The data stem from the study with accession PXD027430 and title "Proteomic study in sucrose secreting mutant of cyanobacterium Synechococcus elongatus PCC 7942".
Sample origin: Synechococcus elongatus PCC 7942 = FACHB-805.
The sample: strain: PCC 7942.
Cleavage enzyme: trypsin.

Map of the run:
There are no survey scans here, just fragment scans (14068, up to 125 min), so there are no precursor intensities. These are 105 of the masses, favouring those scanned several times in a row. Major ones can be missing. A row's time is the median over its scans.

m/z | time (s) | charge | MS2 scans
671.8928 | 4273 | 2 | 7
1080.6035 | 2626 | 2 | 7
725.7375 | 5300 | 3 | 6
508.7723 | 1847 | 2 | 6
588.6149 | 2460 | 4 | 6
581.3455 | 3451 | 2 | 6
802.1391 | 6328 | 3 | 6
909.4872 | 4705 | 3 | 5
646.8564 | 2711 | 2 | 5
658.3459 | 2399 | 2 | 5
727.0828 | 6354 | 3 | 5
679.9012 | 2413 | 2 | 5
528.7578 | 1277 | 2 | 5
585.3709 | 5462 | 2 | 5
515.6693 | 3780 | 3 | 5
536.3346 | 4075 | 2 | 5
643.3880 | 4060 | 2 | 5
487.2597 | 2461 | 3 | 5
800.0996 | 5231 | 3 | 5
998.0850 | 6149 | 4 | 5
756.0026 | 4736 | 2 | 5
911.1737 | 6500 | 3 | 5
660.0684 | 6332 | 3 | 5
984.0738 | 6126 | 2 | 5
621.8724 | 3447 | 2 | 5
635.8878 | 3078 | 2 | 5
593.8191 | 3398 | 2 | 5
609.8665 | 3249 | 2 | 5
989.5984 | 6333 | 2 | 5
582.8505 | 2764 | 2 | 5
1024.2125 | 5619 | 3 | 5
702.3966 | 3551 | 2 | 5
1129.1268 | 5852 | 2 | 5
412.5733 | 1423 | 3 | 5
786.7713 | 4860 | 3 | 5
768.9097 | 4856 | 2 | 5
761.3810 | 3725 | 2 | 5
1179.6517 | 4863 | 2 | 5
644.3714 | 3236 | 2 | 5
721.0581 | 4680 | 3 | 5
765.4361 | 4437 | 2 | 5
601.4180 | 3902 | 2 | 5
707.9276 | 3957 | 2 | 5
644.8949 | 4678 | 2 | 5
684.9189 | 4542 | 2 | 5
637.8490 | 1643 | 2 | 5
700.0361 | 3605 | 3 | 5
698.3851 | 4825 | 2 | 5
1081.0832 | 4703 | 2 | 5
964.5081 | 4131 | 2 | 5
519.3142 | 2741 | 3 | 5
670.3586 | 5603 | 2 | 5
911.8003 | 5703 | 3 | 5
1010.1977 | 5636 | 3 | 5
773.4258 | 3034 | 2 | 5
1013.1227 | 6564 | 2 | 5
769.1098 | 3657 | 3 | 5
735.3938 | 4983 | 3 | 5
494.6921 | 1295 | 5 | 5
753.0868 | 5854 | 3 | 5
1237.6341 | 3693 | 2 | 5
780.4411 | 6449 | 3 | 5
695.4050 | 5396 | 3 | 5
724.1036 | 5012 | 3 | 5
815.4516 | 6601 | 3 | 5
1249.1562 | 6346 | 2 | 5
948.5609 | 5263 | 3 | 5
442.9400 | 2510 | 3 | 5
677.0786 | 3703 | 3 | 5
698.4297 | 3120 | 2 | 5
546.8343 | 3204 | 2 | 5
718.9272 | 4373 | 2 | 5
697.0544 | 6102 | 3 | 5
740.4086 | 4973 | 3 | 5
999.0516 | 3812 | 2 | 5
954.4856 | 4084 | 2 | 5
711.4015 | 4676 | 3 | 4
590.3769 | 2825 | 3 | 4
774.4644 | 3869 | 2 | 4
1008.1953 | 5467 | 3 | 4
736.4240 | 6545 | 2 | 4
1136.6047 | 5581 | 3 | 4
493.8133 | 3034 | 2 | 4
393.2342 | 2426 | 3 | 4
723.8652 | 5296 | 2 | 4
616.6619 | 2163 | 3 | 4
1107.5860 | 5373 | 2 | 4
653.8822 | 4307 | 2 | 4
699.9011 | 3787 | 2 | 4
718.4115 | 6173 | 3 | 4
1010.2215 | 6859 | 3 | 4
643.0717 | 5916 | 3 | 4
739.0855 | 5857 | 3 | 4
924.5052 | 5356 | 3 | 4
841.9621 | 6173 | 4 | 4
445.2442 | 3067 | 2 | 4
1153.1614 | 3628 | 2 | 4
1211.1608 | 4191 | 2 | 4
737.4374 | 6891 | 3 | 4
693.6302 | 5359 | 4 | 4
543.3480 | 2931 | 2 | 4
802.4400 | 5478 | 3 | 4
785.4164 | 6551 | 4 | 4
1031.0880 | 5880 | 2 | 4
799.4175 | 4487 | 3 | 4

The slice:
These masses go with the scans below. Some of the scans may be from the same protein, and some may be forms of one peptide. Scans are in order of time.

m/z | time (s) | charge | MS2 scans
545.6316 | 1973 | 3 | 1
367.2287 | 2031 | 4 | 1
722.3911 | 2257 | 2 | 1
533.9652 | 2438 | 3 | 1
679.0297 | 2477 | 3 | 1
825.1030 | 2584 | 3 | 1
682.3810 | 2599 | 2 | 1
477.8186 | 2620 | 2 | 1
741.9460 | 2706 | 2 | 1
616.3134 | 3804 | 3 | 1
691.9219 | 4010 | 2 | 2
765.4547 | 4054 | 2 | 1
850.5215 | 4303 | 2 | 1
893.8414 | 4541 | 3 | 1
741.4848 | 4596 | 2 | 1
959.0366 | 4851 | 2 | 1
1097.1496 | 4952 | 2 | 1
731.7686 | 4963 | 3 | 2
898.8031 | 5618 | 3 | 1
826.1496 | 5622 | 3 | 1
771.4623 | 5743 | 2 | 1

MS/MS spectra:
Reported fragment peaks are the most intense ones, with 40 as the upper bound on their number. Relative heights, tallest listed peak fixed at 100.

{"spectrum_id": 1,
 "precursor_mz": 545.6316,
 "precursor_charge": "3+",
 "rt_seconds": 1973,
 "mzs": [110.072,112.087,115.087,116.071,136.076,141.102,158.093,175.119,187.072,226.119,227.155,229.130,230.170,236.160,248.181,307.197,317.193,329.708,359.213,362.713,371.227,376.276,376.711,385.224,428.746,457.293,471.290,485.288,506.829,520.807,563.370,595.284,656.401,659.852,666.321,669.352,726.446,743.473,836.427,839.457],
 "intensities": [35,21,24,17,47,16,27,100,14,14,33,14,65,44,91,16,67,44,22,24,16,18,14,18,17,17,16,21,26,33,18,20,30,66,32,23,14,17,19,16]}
Top candidate: [+229.1629]-DRGQLGLAYDAAR - 99%
Assigned peaks: 175.119 = y1, 317.193 = y3, 595.284 = y5, 666.321 = y6, 836.427 = y8, 428.746 = b6^2, 485.288 = b7^2, 520.807 = b8^2, 659.852 = b10^2, 158.093 = y1-NH3, 229.130 = y2-NH3, 669.352 = b4-NH3, 839.457 = b6-NH3, 187.072 = int(DA), 112.087 = imm R-NH3, 136.076 = imm Y, 230.170 = cleaved tag

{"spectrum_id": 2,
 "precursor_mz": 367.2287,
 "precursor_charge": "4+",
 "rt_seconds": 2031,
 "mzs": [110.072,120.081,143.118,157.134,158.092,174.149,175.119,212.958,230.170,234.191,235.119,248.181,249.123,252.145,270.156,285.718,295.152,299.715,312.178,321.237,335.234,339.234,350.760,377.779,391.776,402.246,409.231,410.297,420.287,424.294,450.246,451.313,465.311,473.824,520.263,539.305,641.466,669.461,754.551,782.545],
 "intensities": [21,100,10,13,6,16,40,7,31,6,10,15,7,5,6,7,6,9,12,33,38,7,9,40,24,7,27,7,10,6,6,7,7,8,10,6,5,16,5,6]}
Top candidate: [+229.1629]-RLVAIFQPHR - 99%
Assigned peaks: 175.119 = y1, 312.178 = y2, 409.231 = y3, 299.715 = b3^2, 669.461 = b4, 335.234 = b4^2, 782.545 = b5, 391.776 = b5^2, 465.311 = b6^2, 158.092 = y1-NH3, 295.152 = y2-NH3, 520.263 = y4-NH3, 641.466 = a4, 754.551 = a5, 235.119 = int(PH), 110.072 = imm H, 120.081 = imm F, 230.170 = cleaved tag

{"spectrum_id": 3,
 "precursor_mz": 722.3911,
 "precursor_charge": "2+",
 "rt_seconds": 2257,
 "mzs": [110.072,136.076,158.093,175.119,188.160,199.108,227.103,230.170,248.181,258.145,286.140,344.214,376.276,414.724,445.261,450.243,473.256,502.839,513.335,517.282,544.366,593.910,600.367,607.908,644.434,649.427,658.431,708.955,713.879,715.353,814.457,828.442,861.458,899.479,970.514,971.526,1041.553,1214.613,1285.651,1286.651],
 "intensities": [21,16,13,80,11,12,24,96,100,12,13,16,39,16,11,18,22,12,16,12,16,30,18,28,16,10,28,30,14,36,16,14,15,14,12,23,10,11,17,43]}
Top candidate: [+229.1629]-NEAGNIAAAVER - 99%
Assigned peaks: 175.119 = y1, 971.526 = y10, 344.214 = b1, 473.256 = b2, 715.353 = b5, 828.442 = b6, 899.479 = b7, 970.514 = b8, 1041.553 = b9, 158.093 = y1-NH3, 445.261 = a2, 713.879 = parent-NH3^2, 230.170 = cleaved tag

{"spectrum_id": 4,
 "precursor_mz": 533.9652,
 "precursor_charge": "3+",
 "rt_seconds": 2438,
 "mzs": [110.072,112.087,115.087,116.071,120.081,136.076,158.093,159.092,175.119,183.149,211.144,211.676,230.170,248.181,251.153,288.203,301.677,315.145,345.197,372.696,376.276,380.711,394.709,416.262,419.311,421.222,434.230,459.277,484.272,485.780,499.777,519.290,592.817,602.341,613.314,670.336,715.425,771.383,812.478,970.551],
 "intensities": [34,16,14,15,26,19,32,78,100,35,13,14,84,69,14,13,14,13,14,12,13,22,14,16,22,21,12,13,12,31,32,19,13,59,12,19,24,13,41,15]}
Top candidate: [+229.1629]-DREGTPIWQIR - 99%
Assigned peaks: 175.119 = y1, 288.203 = y2, 416.262 = y3, 602.341 = y4, 301.677 = y4^2, 715.425 = y5, 812.478 = y6, 970.551 = y8, 485.780 = y8^2, 345.197 = b1, 251.153 = b2^2, 394.709 = b5^2, 499.777 = b7^2, 592.817 = b8^2, 158.093 = y1-NH3, 484.272 = b2-NH3, 613.314 = b3-NH3, 670.336 = b4-NH3, 771.383 = b5-NH3, 434.230 = b6-H2O^2, 183.149 = int(PI-CO), 211.144 = int(PI), 315.145 = int(WQ), 112.087 = imm R-NH3, 159.092 = imm W, 230.170 = cleaved tag

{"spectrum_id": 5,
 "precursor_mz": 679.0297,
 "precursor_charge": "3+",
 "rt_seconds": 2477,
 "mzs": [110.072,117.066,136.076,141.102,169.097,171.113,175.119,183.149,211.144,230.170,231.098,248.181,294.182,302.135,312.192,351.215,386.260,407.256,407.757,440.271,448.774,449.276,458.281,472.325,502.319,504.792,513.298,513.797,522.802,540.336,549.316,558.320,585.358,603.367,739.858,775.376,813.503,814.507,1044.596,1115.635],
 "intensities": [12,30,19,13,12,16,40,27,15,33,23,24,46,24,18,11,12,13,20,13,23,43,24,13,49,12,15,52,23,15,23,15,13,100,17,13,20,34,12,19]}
Top candidate: [+229.1629]-DADRYNISEGQAVVIR - 60%; or something unlisted - 40%
Assigned peaks: 175.119 = y1, 739.858 = b11^2, 775.376 = b12^2, 136.076 = imm Y, 230.170 = cleaved tag

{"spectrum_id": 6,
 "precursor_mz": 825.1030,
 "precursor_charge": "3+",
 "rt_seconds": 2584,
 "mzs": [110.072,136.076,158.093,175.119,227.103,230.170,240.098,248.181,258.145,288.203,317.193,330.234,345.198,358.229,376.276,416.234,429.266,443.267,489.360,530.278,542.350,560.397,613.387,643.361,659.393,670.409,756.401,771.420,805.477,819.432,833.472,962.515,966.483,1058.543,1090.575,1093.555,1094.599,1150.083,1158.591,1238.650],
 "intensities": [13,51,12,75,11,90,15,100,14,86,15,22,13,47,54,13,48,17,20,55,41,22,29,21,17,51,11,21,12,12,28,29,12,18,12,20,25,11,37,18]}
Top candidate: [+229.1629]-QAIAGYEQQGSPEAQRLELR - 99%
Assigned peaks: 175.119 = y1, 288.203 = y2, 443.267 = y7^2, 756.401 = y13^2, 966.483 = y17^2, 1058.543 = y19^2, 358.229 = b1, 429.266 = b2, 542.350 = b3, 613.387 = b4, 670.409 = b5, 833.472 = b6, 962.515 = b7, 1090.575 = b8, 1093.555 = b18^2, 158.093 = y1-NH3, 1094.599 = y9-NH3, 1238.650 = y11-NH3, 330.234 = a1, 805.477 = a6, 819.432 = parent-NH3^3, 227.103 = int(PE), 136.076 = imm Y, 230.170 = cleaved tag

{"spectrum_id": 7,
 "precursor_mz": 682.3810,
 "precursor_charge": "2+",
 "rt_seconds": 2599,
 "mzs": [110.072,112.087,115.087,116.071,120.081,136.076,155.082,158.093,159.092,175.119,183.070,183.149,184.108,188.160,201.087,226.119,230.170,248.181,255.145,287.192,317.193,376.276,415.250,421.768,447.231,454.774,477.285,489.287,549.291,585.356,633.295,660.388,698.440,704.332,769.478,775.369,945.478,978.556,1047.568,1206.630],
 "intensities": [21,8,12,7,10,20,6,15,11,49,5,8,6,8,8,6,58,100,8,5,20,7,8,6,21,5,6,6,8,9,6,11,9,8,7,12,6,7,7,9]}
Top candidate: [+229.1629]-GQLGLAYDAAR - 99%
Assigned peaks: 175.119 = y1, 317.193 = y3, 287.192 = b1, 415.250 = b2, 585.356 = b4, 698.440 = b5, 769.478 = b6, 1047.568 = b8, 158.093 = y1-NH3, 112.087 = imm R-NH3, 136.076 = imm Y, 230.170 = cleaved tag

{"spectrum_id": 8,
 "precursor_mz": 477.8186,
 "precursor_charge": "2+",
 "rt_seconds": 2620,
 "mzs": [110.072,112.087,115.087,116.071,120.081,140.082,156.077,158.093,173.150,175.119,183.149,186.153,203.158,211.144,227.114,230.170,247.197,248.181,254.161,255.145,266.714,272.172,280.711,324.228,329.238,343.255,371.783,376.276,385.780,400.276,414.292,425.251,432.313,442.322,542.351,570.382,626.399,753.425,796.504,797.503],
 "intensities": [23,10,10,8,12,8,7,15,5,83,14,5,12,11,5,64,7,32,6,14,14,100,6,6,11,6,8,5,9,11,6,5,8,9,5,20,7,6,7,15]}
Top candidate: [+229.1629]-VAIGPLR - 90%
Assigned peaks: 175.119 = y1, 626.399 = y6, 329.238 = b1, 400.276 = b2, 570.382 = b4, 158.093 = y1-NH3, 425.251 = y4-NH3, 112.087 = imm R-NH3, 230.170 = cleaved tag

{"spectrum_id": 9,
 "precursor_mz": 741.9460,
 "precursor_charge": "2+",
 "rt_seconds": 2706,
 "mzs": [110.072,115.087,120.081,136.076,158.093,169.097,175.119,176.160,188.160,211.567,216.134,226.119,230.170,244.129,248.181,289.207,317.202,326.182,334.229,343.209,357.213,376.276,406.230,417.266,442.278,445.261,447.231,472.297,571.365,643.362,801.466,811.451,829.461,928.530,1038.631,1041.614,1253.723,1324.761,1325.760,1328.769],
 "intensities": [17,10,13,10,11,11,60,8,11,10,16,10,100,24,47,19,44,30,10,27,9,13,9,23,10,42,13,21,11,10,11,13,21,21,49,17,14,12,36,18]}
Top candidate: [+229.1629]-SQPTVSVIVPAR - 99%
Assigned peaks: 175.119 = y1, 343.209 = y3, 442.278 = y4, 1038.631 = y10, 317.202 = b1, 445.261 = b2, 643.362 = b4, 829.461 = b6, 928.530 = b7, 1041.614 = b8, 158.093 = y1-NH3, 326.182 = y3-NH3, 811.451 = b6-H2O, 289.207 = a1, 417.266 = a2, 801.466 = a6, 169.097 = int(PA), 226.119 = int(QP), 230.170 = cleaved tag

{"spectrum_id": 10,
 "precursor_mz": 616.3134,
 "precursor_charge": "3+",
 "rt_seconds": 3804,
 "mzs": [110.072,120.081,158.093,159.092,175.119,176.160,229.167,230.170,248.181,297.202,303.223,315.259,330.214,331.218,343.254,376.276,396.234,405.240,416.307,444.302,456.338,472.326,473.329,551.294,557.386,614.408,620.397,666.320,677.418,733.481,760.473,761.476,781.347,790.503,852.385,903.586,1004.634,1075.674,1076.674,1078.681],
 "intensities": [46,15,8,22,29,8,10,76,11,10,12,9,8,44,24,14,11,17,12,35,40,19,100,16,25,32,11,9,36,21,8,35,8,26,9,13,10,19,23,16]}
Top candidate: [+229.1629]-LLHTDWADDFSAAR - 99%
Assigned peaks: 175.119 = y1, 551.294 = y5, 666.320 = y6, 781.347 = y7, 852.385 = y8, 343.254 = b1, 456.338 = b2, 297.202 = b3^2, 405.240 = b5^2, 158.093 = y1-NH3, 396.234 = b5-H2O^2, 315.259 = a1, 110.072 = imm H, 120.081 = imm F, 159.092 = imm W, 230.170 = cleaved tag

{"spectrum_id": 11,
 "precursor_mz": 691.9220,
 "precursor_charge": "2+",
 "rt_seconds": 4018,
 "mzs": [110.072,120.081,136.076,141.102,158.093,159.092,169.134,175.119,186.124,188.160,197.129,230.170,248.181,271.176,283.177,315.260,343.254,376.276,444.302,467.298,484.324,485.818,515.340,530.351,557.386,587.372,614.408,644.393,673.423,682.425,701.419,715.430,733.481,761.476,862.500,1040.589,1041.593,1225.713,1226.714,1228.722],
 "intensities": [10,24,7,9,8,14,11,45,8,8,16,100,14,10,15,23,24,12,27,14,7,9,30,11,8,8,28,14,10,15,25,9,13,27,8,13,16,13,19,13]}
Top candidate: [+229.1629]-ITAWPTPVIR - 99%
Assigned peaks: 175.119 = y1, 484.324 = y4, 682.425 = y6, 1040.589 = y9, 343.254 = b1, 444.302 = b2, 515.340 = b3, 701.419 = b4, 158.093 = y1-NH3, 271.176 = y2-NH3, 467.298 = y4-NH3, 315.260 = a1, 673.423 = a4, 159.092 = imm W, 230.170 = cleaved tag, 1041.593 = y9+i

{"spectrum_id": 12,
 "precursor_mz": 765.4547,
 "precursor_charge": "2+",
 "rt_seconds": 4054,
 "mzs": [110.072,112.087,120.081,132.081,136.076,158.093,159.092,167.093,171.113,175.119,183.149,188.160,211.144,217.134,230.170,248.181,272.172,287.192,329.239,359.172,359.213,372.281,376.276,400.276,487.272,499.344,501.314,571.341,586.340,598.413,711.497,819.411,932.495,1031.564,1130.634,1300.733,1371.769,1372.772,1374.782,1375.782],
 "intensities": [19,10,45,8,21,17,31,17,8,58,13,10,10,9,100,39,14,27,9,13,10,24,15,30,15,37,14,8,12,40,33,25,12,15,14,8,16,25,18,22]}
Top candidate: [+229.1629]-GIVVLPFNAQSR - 99%
Assigned peaks: 175.119 = y1, 819.411 = y7, 932.495 = y8, 1031.564 = y9, 1130.634 = y10, 287.192 = b1, 400.276 = b2, 499.344 = b3, 598.413 = b4, 711.497 = b5, 158.093 = y1-NH3, 372.281 = a2, 183.149 = int(LP-CO), 211.144 = int(LP), 359.172 = int(PFN), 112.087 = imm R-NH3, 120.081 = imm F, 230.170 = cleaved tag

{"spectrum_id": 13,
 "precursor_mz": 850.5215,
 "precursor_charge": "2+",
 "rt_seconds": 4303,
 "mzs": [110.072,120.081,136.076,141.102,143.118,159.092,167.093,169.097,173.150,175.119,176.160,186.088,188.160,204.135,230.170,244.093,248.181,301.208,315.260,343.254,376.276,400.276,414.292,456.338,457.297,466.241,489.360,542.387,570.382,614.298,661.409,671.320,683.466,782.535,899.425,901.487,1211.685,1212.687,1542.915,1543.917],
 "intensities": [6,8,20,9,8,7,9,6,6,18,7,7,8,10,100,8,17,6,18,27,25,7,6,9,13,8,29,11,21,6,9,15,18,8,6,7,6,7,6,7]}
Top candidate: [+229.1629]-LGGLLVQEGDLK[+229.1629] - 99%
Assigned peaks: 376.276 = y1, 489.360 = y2, 661.409 = y4, 343.254 = b1, 400.276 = b2, 457.297 = b3, 570.382 = b4, 683.466 = b5, 782.535 = b6, 1211.685 = b10, 901.487 = y6-NH3, 315.260 = a1, 542.387 = a4, 230.170 = cleaved tag, 1212.687 = b10+i

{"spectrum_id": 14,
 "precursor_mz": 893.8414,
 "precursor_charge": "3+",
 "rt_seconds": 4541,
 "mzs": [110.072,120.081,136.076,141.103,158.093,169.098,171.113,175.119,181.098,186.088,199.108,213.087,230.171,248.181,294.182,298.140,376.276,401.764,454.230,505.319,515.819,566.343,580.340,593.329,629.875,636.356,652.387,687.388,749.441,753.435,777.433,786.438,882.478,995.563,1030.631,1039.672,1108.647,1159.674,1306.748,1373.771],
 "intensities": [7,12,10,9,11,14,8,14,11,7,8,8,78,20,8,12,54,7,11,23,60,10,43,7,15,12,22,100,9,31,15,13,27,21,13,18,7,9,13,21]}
Top candidate: [+229.1629]-K[+229.1629]QSLDEVDPTLLETFEK[+229.1629] - 99%
Assigned peaks: 376.276 = y1, 505.319 = y2, 652.387 = y3, 753.435 = y4, 882.478 = y5, 995.563 = y6, 1108.647 = y7, 1306.748 = y9, 401.764 = b3^2, 1030.631 = b5, 515.819 = b5^2, 1159.674 = b6, 580.340 = b6^2, 629.875 = b7^2, 1373.771 = b8, 687.388 = b8^2, 786.438 = b10^2, 777.433 = b10-H2O^2, 171.113 = int(PT-CO), 181.098 = int(PT-H2O), 199.108 = int(PT), 213.087 = int(DP), 120.081 = imm F, 230.171 = cleaved tag

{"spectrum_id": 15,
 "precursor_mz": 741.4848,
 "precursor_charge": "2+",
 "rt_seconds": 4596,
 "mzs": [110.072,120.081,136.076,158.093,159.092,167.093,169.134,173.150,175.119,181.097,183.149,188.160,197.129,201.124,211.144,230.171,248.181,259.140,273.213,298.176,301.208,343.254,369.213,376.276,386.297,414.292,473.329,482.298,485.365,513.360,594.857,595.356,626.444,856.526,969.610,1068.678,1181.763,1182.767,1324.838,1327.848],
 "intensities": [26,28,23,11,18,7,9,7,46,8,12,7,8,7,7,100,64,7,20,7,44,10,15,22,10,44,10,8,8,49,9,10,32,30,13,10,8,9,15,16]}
Top candidate: [+229.1629]-ALVIPTVAIVTR - 90%
Assigned peaks: 175.119 = y1, 856.526 = y8, 969.610 = y9, 1068.678 = y10, 1181.763 = y11, 301.208 = b1, 414.292 = b2, 513.360 = b3, 626.444 = b4, 158.093 = y1-NH3, 259.140 = y2-NH3, 273.213 = a1, 386.297 = a2, 485.365 = a3, 183.149 = int(IP-CO), 201.124 = int(TV), 211.144 = int(IP), 298.176 = int(PTV), 369.213 = int(PTVA), 482.298 = int(PTVAI), 230.171 = cleaved tag, 1182.767 = y11+i

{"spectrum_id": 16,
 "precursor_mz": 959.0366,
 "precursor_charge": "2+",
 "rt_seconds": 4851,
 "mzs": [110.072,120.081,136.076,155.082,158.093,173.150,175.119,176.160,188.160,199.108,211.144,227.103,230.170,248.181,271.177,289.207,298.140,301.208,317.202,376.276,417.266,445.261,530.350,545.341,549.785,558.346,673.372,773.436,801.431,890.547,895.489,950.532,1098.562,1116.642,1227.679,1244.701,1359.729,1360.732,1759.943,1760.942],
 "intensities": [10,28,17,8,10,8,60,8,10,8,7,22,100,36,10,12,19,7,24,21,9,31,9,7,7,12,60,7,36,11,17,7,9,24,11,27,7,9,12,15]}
Top candidate: [+229.1629]-SQLDQPEALAFTVLR - 99%
Assigned peaks: 175.119 = y1, 890.547 = y8, 1116.642 = y10, 1244.701 = y11, 1359.729 = y12, 317.202 = b1, 445.261 = b2, 558.346 = b3, 673.372 = b4, 801.431 = b5, 1098.562 = b8, 158.093 = y1-NH3, 271.177 = y2-NH3, 1227.679 = y11-NH3, 289.207 = a1, 417.266 = a2, 530.350 = a3, 773.436 = a5, 950.532 = parent-NH3^2, 199.108 = int(PE-CO), 227.103 = int(PE), 298.140 = int(PEA), 120.081 = imm F, 230.170 = cleaved tag, 1360.732 = y12+i

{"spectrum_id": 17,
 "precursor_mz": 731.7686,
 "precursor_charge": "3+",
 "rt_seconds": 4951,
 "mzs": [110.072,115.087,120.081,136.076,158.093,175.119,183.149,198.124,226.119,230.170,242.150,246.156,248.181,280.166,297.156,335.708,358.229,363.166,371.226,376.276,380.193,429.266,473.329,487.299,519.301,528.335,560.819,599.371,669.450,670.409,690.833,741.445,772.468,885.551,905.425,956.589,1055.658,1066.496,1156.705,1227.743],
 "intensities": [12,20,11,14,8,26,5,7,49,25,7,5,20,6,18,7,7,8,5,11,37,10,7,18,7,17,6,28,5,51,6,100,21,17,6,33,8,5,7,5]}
Top candidate: [+229.1629]-QAVAAAPQATVALTALGLAAR - 99%
Assigned peaks: 175.119 = y1, 246.156 = y2, 487.299 = y5, 772.468 = y8, 885.551 = y9, 956.589 = y10, 1055.658 = y11, 1156.705 = y12, 1227.743 = y13, 358.229 = b1, 429.266 = b2, 528.335 = b3, 599.371 = b4, 670.409 = b5, 741.445 = b6, 158.093 = y1-NH3, 198.124 = int(PQ-CO), 226.119 = int(PQ), 242.150 = int(AVA), 297.156 = int(APQ), 230.170 = cleaved tag

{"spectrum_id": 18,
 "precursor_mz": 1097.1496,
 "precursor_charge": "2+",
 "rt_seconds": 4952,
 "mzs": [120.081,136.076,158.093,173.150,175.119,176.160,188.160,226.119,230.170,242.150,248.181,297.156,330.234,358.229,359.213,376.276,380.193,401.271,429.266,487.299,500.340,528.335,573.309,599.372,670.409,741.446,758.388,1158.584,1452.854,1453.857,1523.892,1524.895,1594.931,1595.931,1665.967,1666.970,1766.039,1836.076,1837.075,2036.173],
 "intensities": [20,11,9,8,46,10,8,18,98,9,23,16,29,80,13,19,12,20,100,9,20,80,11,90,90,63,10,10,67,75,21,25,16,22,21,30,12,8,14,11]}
Same neutral mass as scan 17, in a different charge state and at about the same time. Recurring here: scan 17's b1, b2, b3, b4, b5, b6, y1 and y5.
Top candidate: [+229.1629]-QAVAAAPQATVALTALGLAAR - 90%
Assigned peaks: 175.119 = y1, 487.299 = y5, 1452.854 = y15, 1523.892 = y16, 1594.931 = y17, 1665.967 = y18, 1836.076 = y20, 358.229 = b1, 429.266 = b2, 528.335 = b3, 599.372 = b4, 670.409 = b5, 741.446 = b6, 158.093 = y1-NH3, 330.234 = a1, 401.271 = a2, 500.340 = a3, 226.119 = int(PQ), 242.150 = int(AVA), 297.156 = int(APQ), 230.170 = cleaved tag, 1453.857 = y15+i, 1524.895 = y16+i, 1595.931 = y17+i, 1666.970 = y18+i, 1837.075 = y20+i

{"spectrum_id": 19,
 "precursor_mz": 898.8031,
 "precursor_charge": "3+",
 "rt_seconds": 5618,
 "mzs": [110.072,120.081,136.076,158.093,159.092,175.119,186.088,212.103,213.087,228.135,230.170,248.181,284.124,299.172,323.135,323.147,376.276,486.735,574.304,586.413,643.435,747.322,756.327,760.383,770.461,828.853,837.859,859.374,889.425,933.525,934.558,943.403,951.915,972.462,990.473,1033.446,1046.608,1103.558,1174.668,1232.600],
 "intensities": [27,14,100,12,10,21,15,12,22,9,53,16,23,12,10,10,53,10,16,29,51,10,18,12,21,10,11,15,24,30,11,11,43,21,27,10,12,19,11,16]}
Top candidate: [+229.1629]-DQTWETIEQTVAEYQGPLK[+229.1629] - 99%
Assigned peaks: 376.276 = y1, 586.413 = y3, 643.435 = y4, 934.558 = y6, 574.304 = b3, 760.383 = b4, 889.425 = b5, 990.473 = b6, 1103.558 = b7, 1232.600 = b8, 972.462 = b6-H2O, 158.093 = int(QG-CO), 186.088 = int(QG), 136.076 = imm Y, 159.092 = imm W, 230.170 = cleaved tag

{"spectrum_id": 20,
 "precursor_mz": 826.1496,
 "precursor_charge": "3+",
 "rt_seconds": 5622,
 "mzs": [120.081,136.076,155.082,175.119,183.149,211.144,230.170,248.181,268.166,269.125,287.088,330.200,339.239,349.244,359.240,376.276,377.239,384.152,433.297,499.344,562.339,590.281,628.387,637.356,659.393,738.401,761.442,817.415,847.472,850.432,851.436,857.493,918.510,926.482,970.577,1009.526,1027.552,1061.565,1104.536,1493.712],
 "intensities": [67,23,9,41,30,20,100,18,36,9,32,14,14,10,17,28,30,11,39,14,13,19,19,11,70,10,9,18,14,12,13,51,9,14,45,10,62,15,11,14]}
Top candidate: [+229.1629]-GLVETQLPLGVLPLGTANDLAR - 90%
Assigned peaks: 175.119 = y1, 359.240 = y3, 817.415 = y8, 1027.552 = y10, 499.344 = b3, 628.387 = b4, 857.493 = b6, 970.577 = b7, 268.166 = int(PLG), 230.170 = cleaved tag
Likely co-fragmented peptide: [+229.1629]-FPYTTSTPGNNFASTPEGK[+229.1629] [z=3] - 376.276 = y1, 433.297 = y2, 562.339 = y3, 637.356 = b3, 659.393 = y4, 738.401 = b4, 847.472 = y6, 918.510 = y7, 926.482 = b6

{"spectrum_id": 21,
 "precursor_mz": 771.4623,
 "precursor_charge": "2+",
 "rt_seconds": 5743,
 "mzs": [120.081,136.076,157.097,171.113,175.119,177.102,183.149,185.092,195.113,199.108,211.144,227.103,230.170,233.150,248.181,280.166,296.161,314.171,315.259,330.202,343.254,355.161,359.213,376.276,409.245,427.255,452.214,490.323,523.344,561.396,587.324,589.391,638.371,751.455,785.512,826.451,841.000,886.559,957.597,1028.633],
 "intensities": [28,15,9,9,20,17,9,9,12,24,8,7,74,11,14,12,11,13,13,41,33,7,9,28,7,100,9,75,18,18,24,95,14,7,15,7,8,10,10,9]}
Top candidate: [+229.1629]-IFVPVTAASPPTL - 99%
Assigned peaks: 233.150 = y2, 330.202 = y3, 427.255 = y4, 343.254 = b1, 490.323 = b2, 589.391 = b3, 785.512 = b5, 886.559 = b6, 957.597 = b7, 1028.633 = b8, 409.245 = y4-H2O, 315.259 = a1, 561.396 = a3, 157.097 = int(SP-CO), 171.113 = int(PT-CO), 185.092 = int(SP), 195.113 = int(PP), 199.108 = int(PT), 296.161 = int(PPT), 120.081 = imm F, 230.170 = cleaved tag

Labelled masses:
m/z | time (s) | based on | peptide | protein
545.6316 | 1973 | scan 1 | [+229.1629]-DRGQLGLAYDAAR | Synpcc7942_0270
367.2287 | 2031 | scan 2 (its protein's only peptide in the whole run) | [+229.1629]-RLVAIFQPHR | murC (rests on one peptide)
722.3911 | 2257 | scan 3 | [+229.1629]-NEAGNIAAAVER | Probable glycosyltransferase (Q8KPR8)
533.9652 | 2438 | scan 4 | [+229.1629]-DREGTPIWQIR | narB
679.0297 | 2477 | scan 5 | [+229.1629]-DADRYNISEGQAVVIR (uncertain) | narB, if the peptide is right
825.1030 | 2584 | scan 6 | [+229.1629]-QAIAGYEQQGSPEAQRLELR | Synpcc7942_0270
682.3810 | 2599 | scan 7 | [+229.1629]-GQLGLAYDAAR | Synpcc7942_0270
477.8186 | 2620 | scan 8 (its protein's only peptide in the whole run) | [+229.1629]-VAIGPLR | Ribosomal large subunit pseudouridine synthase B (Q31PH9) (rests on one peptide)
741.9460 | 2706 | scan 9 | [+229.1629]-SQPTVSVIVPAR | Probable glycosyltransferase (Q8KPR8)
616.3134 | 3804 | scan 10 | [+229.1629]-LLHTDWADDFSAAR | Synpcc7942_0270
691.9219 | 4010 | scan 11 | [+229.1629]-ITAWPTPVIR | Synpcc7942_0270
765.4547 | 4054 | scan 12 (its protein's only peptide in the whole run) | [+229.1629]-GIVVLPFNAQSR | NfeD-like C-terminal domain-containing protein (Q31K89) (rests on one peptide)
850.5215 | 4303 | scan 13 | [+229.1629]-LGGLLVQEGDLK[+229.1629] | Synpcc7942_0270
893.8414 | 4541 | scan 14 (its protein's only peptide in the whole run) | [+229.1629]-K[+229.1629]QSLDEVDPTLLETFEK[+229.1629] | Iron-regulated ABC transporter membrane component SufB (Q31MF4) (rests on one peptide)
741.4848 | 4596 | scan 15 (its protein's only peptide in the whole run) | [+229.1629]-ALVIPTVAIVTR | Secretion protein HlyD (Q31QT4) (rests on one peptide)
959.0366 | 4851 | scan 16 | [+229.1629]-SQLDQPEALAFTVLR | Synpcc7942_0270
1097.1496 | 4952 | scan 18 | [+229.1629]-QAVAAAPQATVALTALGLAAR | Synpcc7942_0270
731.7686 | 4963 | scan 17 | [+229.1629]-QAVAAAPQATVALTALGLAAR | Synpcc7942_0270
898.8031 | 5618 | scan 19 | [+229.1629]-DQTWETIEQTVAEYQGPLK[+229.1629] | Probable glycosyltransferase (Q8KPR8)
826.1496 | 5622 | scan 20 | [+229.1629]-GLVETQLPLGVLPLGTANDLAR | DAGKc domain-containing protein (Q31L60)
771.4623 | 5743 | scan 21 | [+229.1629]-IFVPVTAASPPTL | DAGKc domain-containing protein (Q31L60)

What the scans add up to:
- Scans 1, 6, 7, 10, 11, 13, 16, 17 and 18: 8 peptides of TPR repeat-containing protein Synpcc7942_0270 (Synpcc7942_0270, P42460). These scans cover residues 59-72, 103-117, 166-175, 214-225, 295-328 and 376-395 of its 403 residues.
- Scans 3, 9 and 19: 3 peptides of Probable glycosyltransferase (SEE0026, Q8KPR8). These scans cover residues 235-258 and 277-295 of its 476 residues.
- Scans 20 and 21: 2 peptides of DAGKc domain-containing protein (Synpcc7942_2179, Q31L60). These scans cover residues 80-101 and 292-304 of its 304 residues.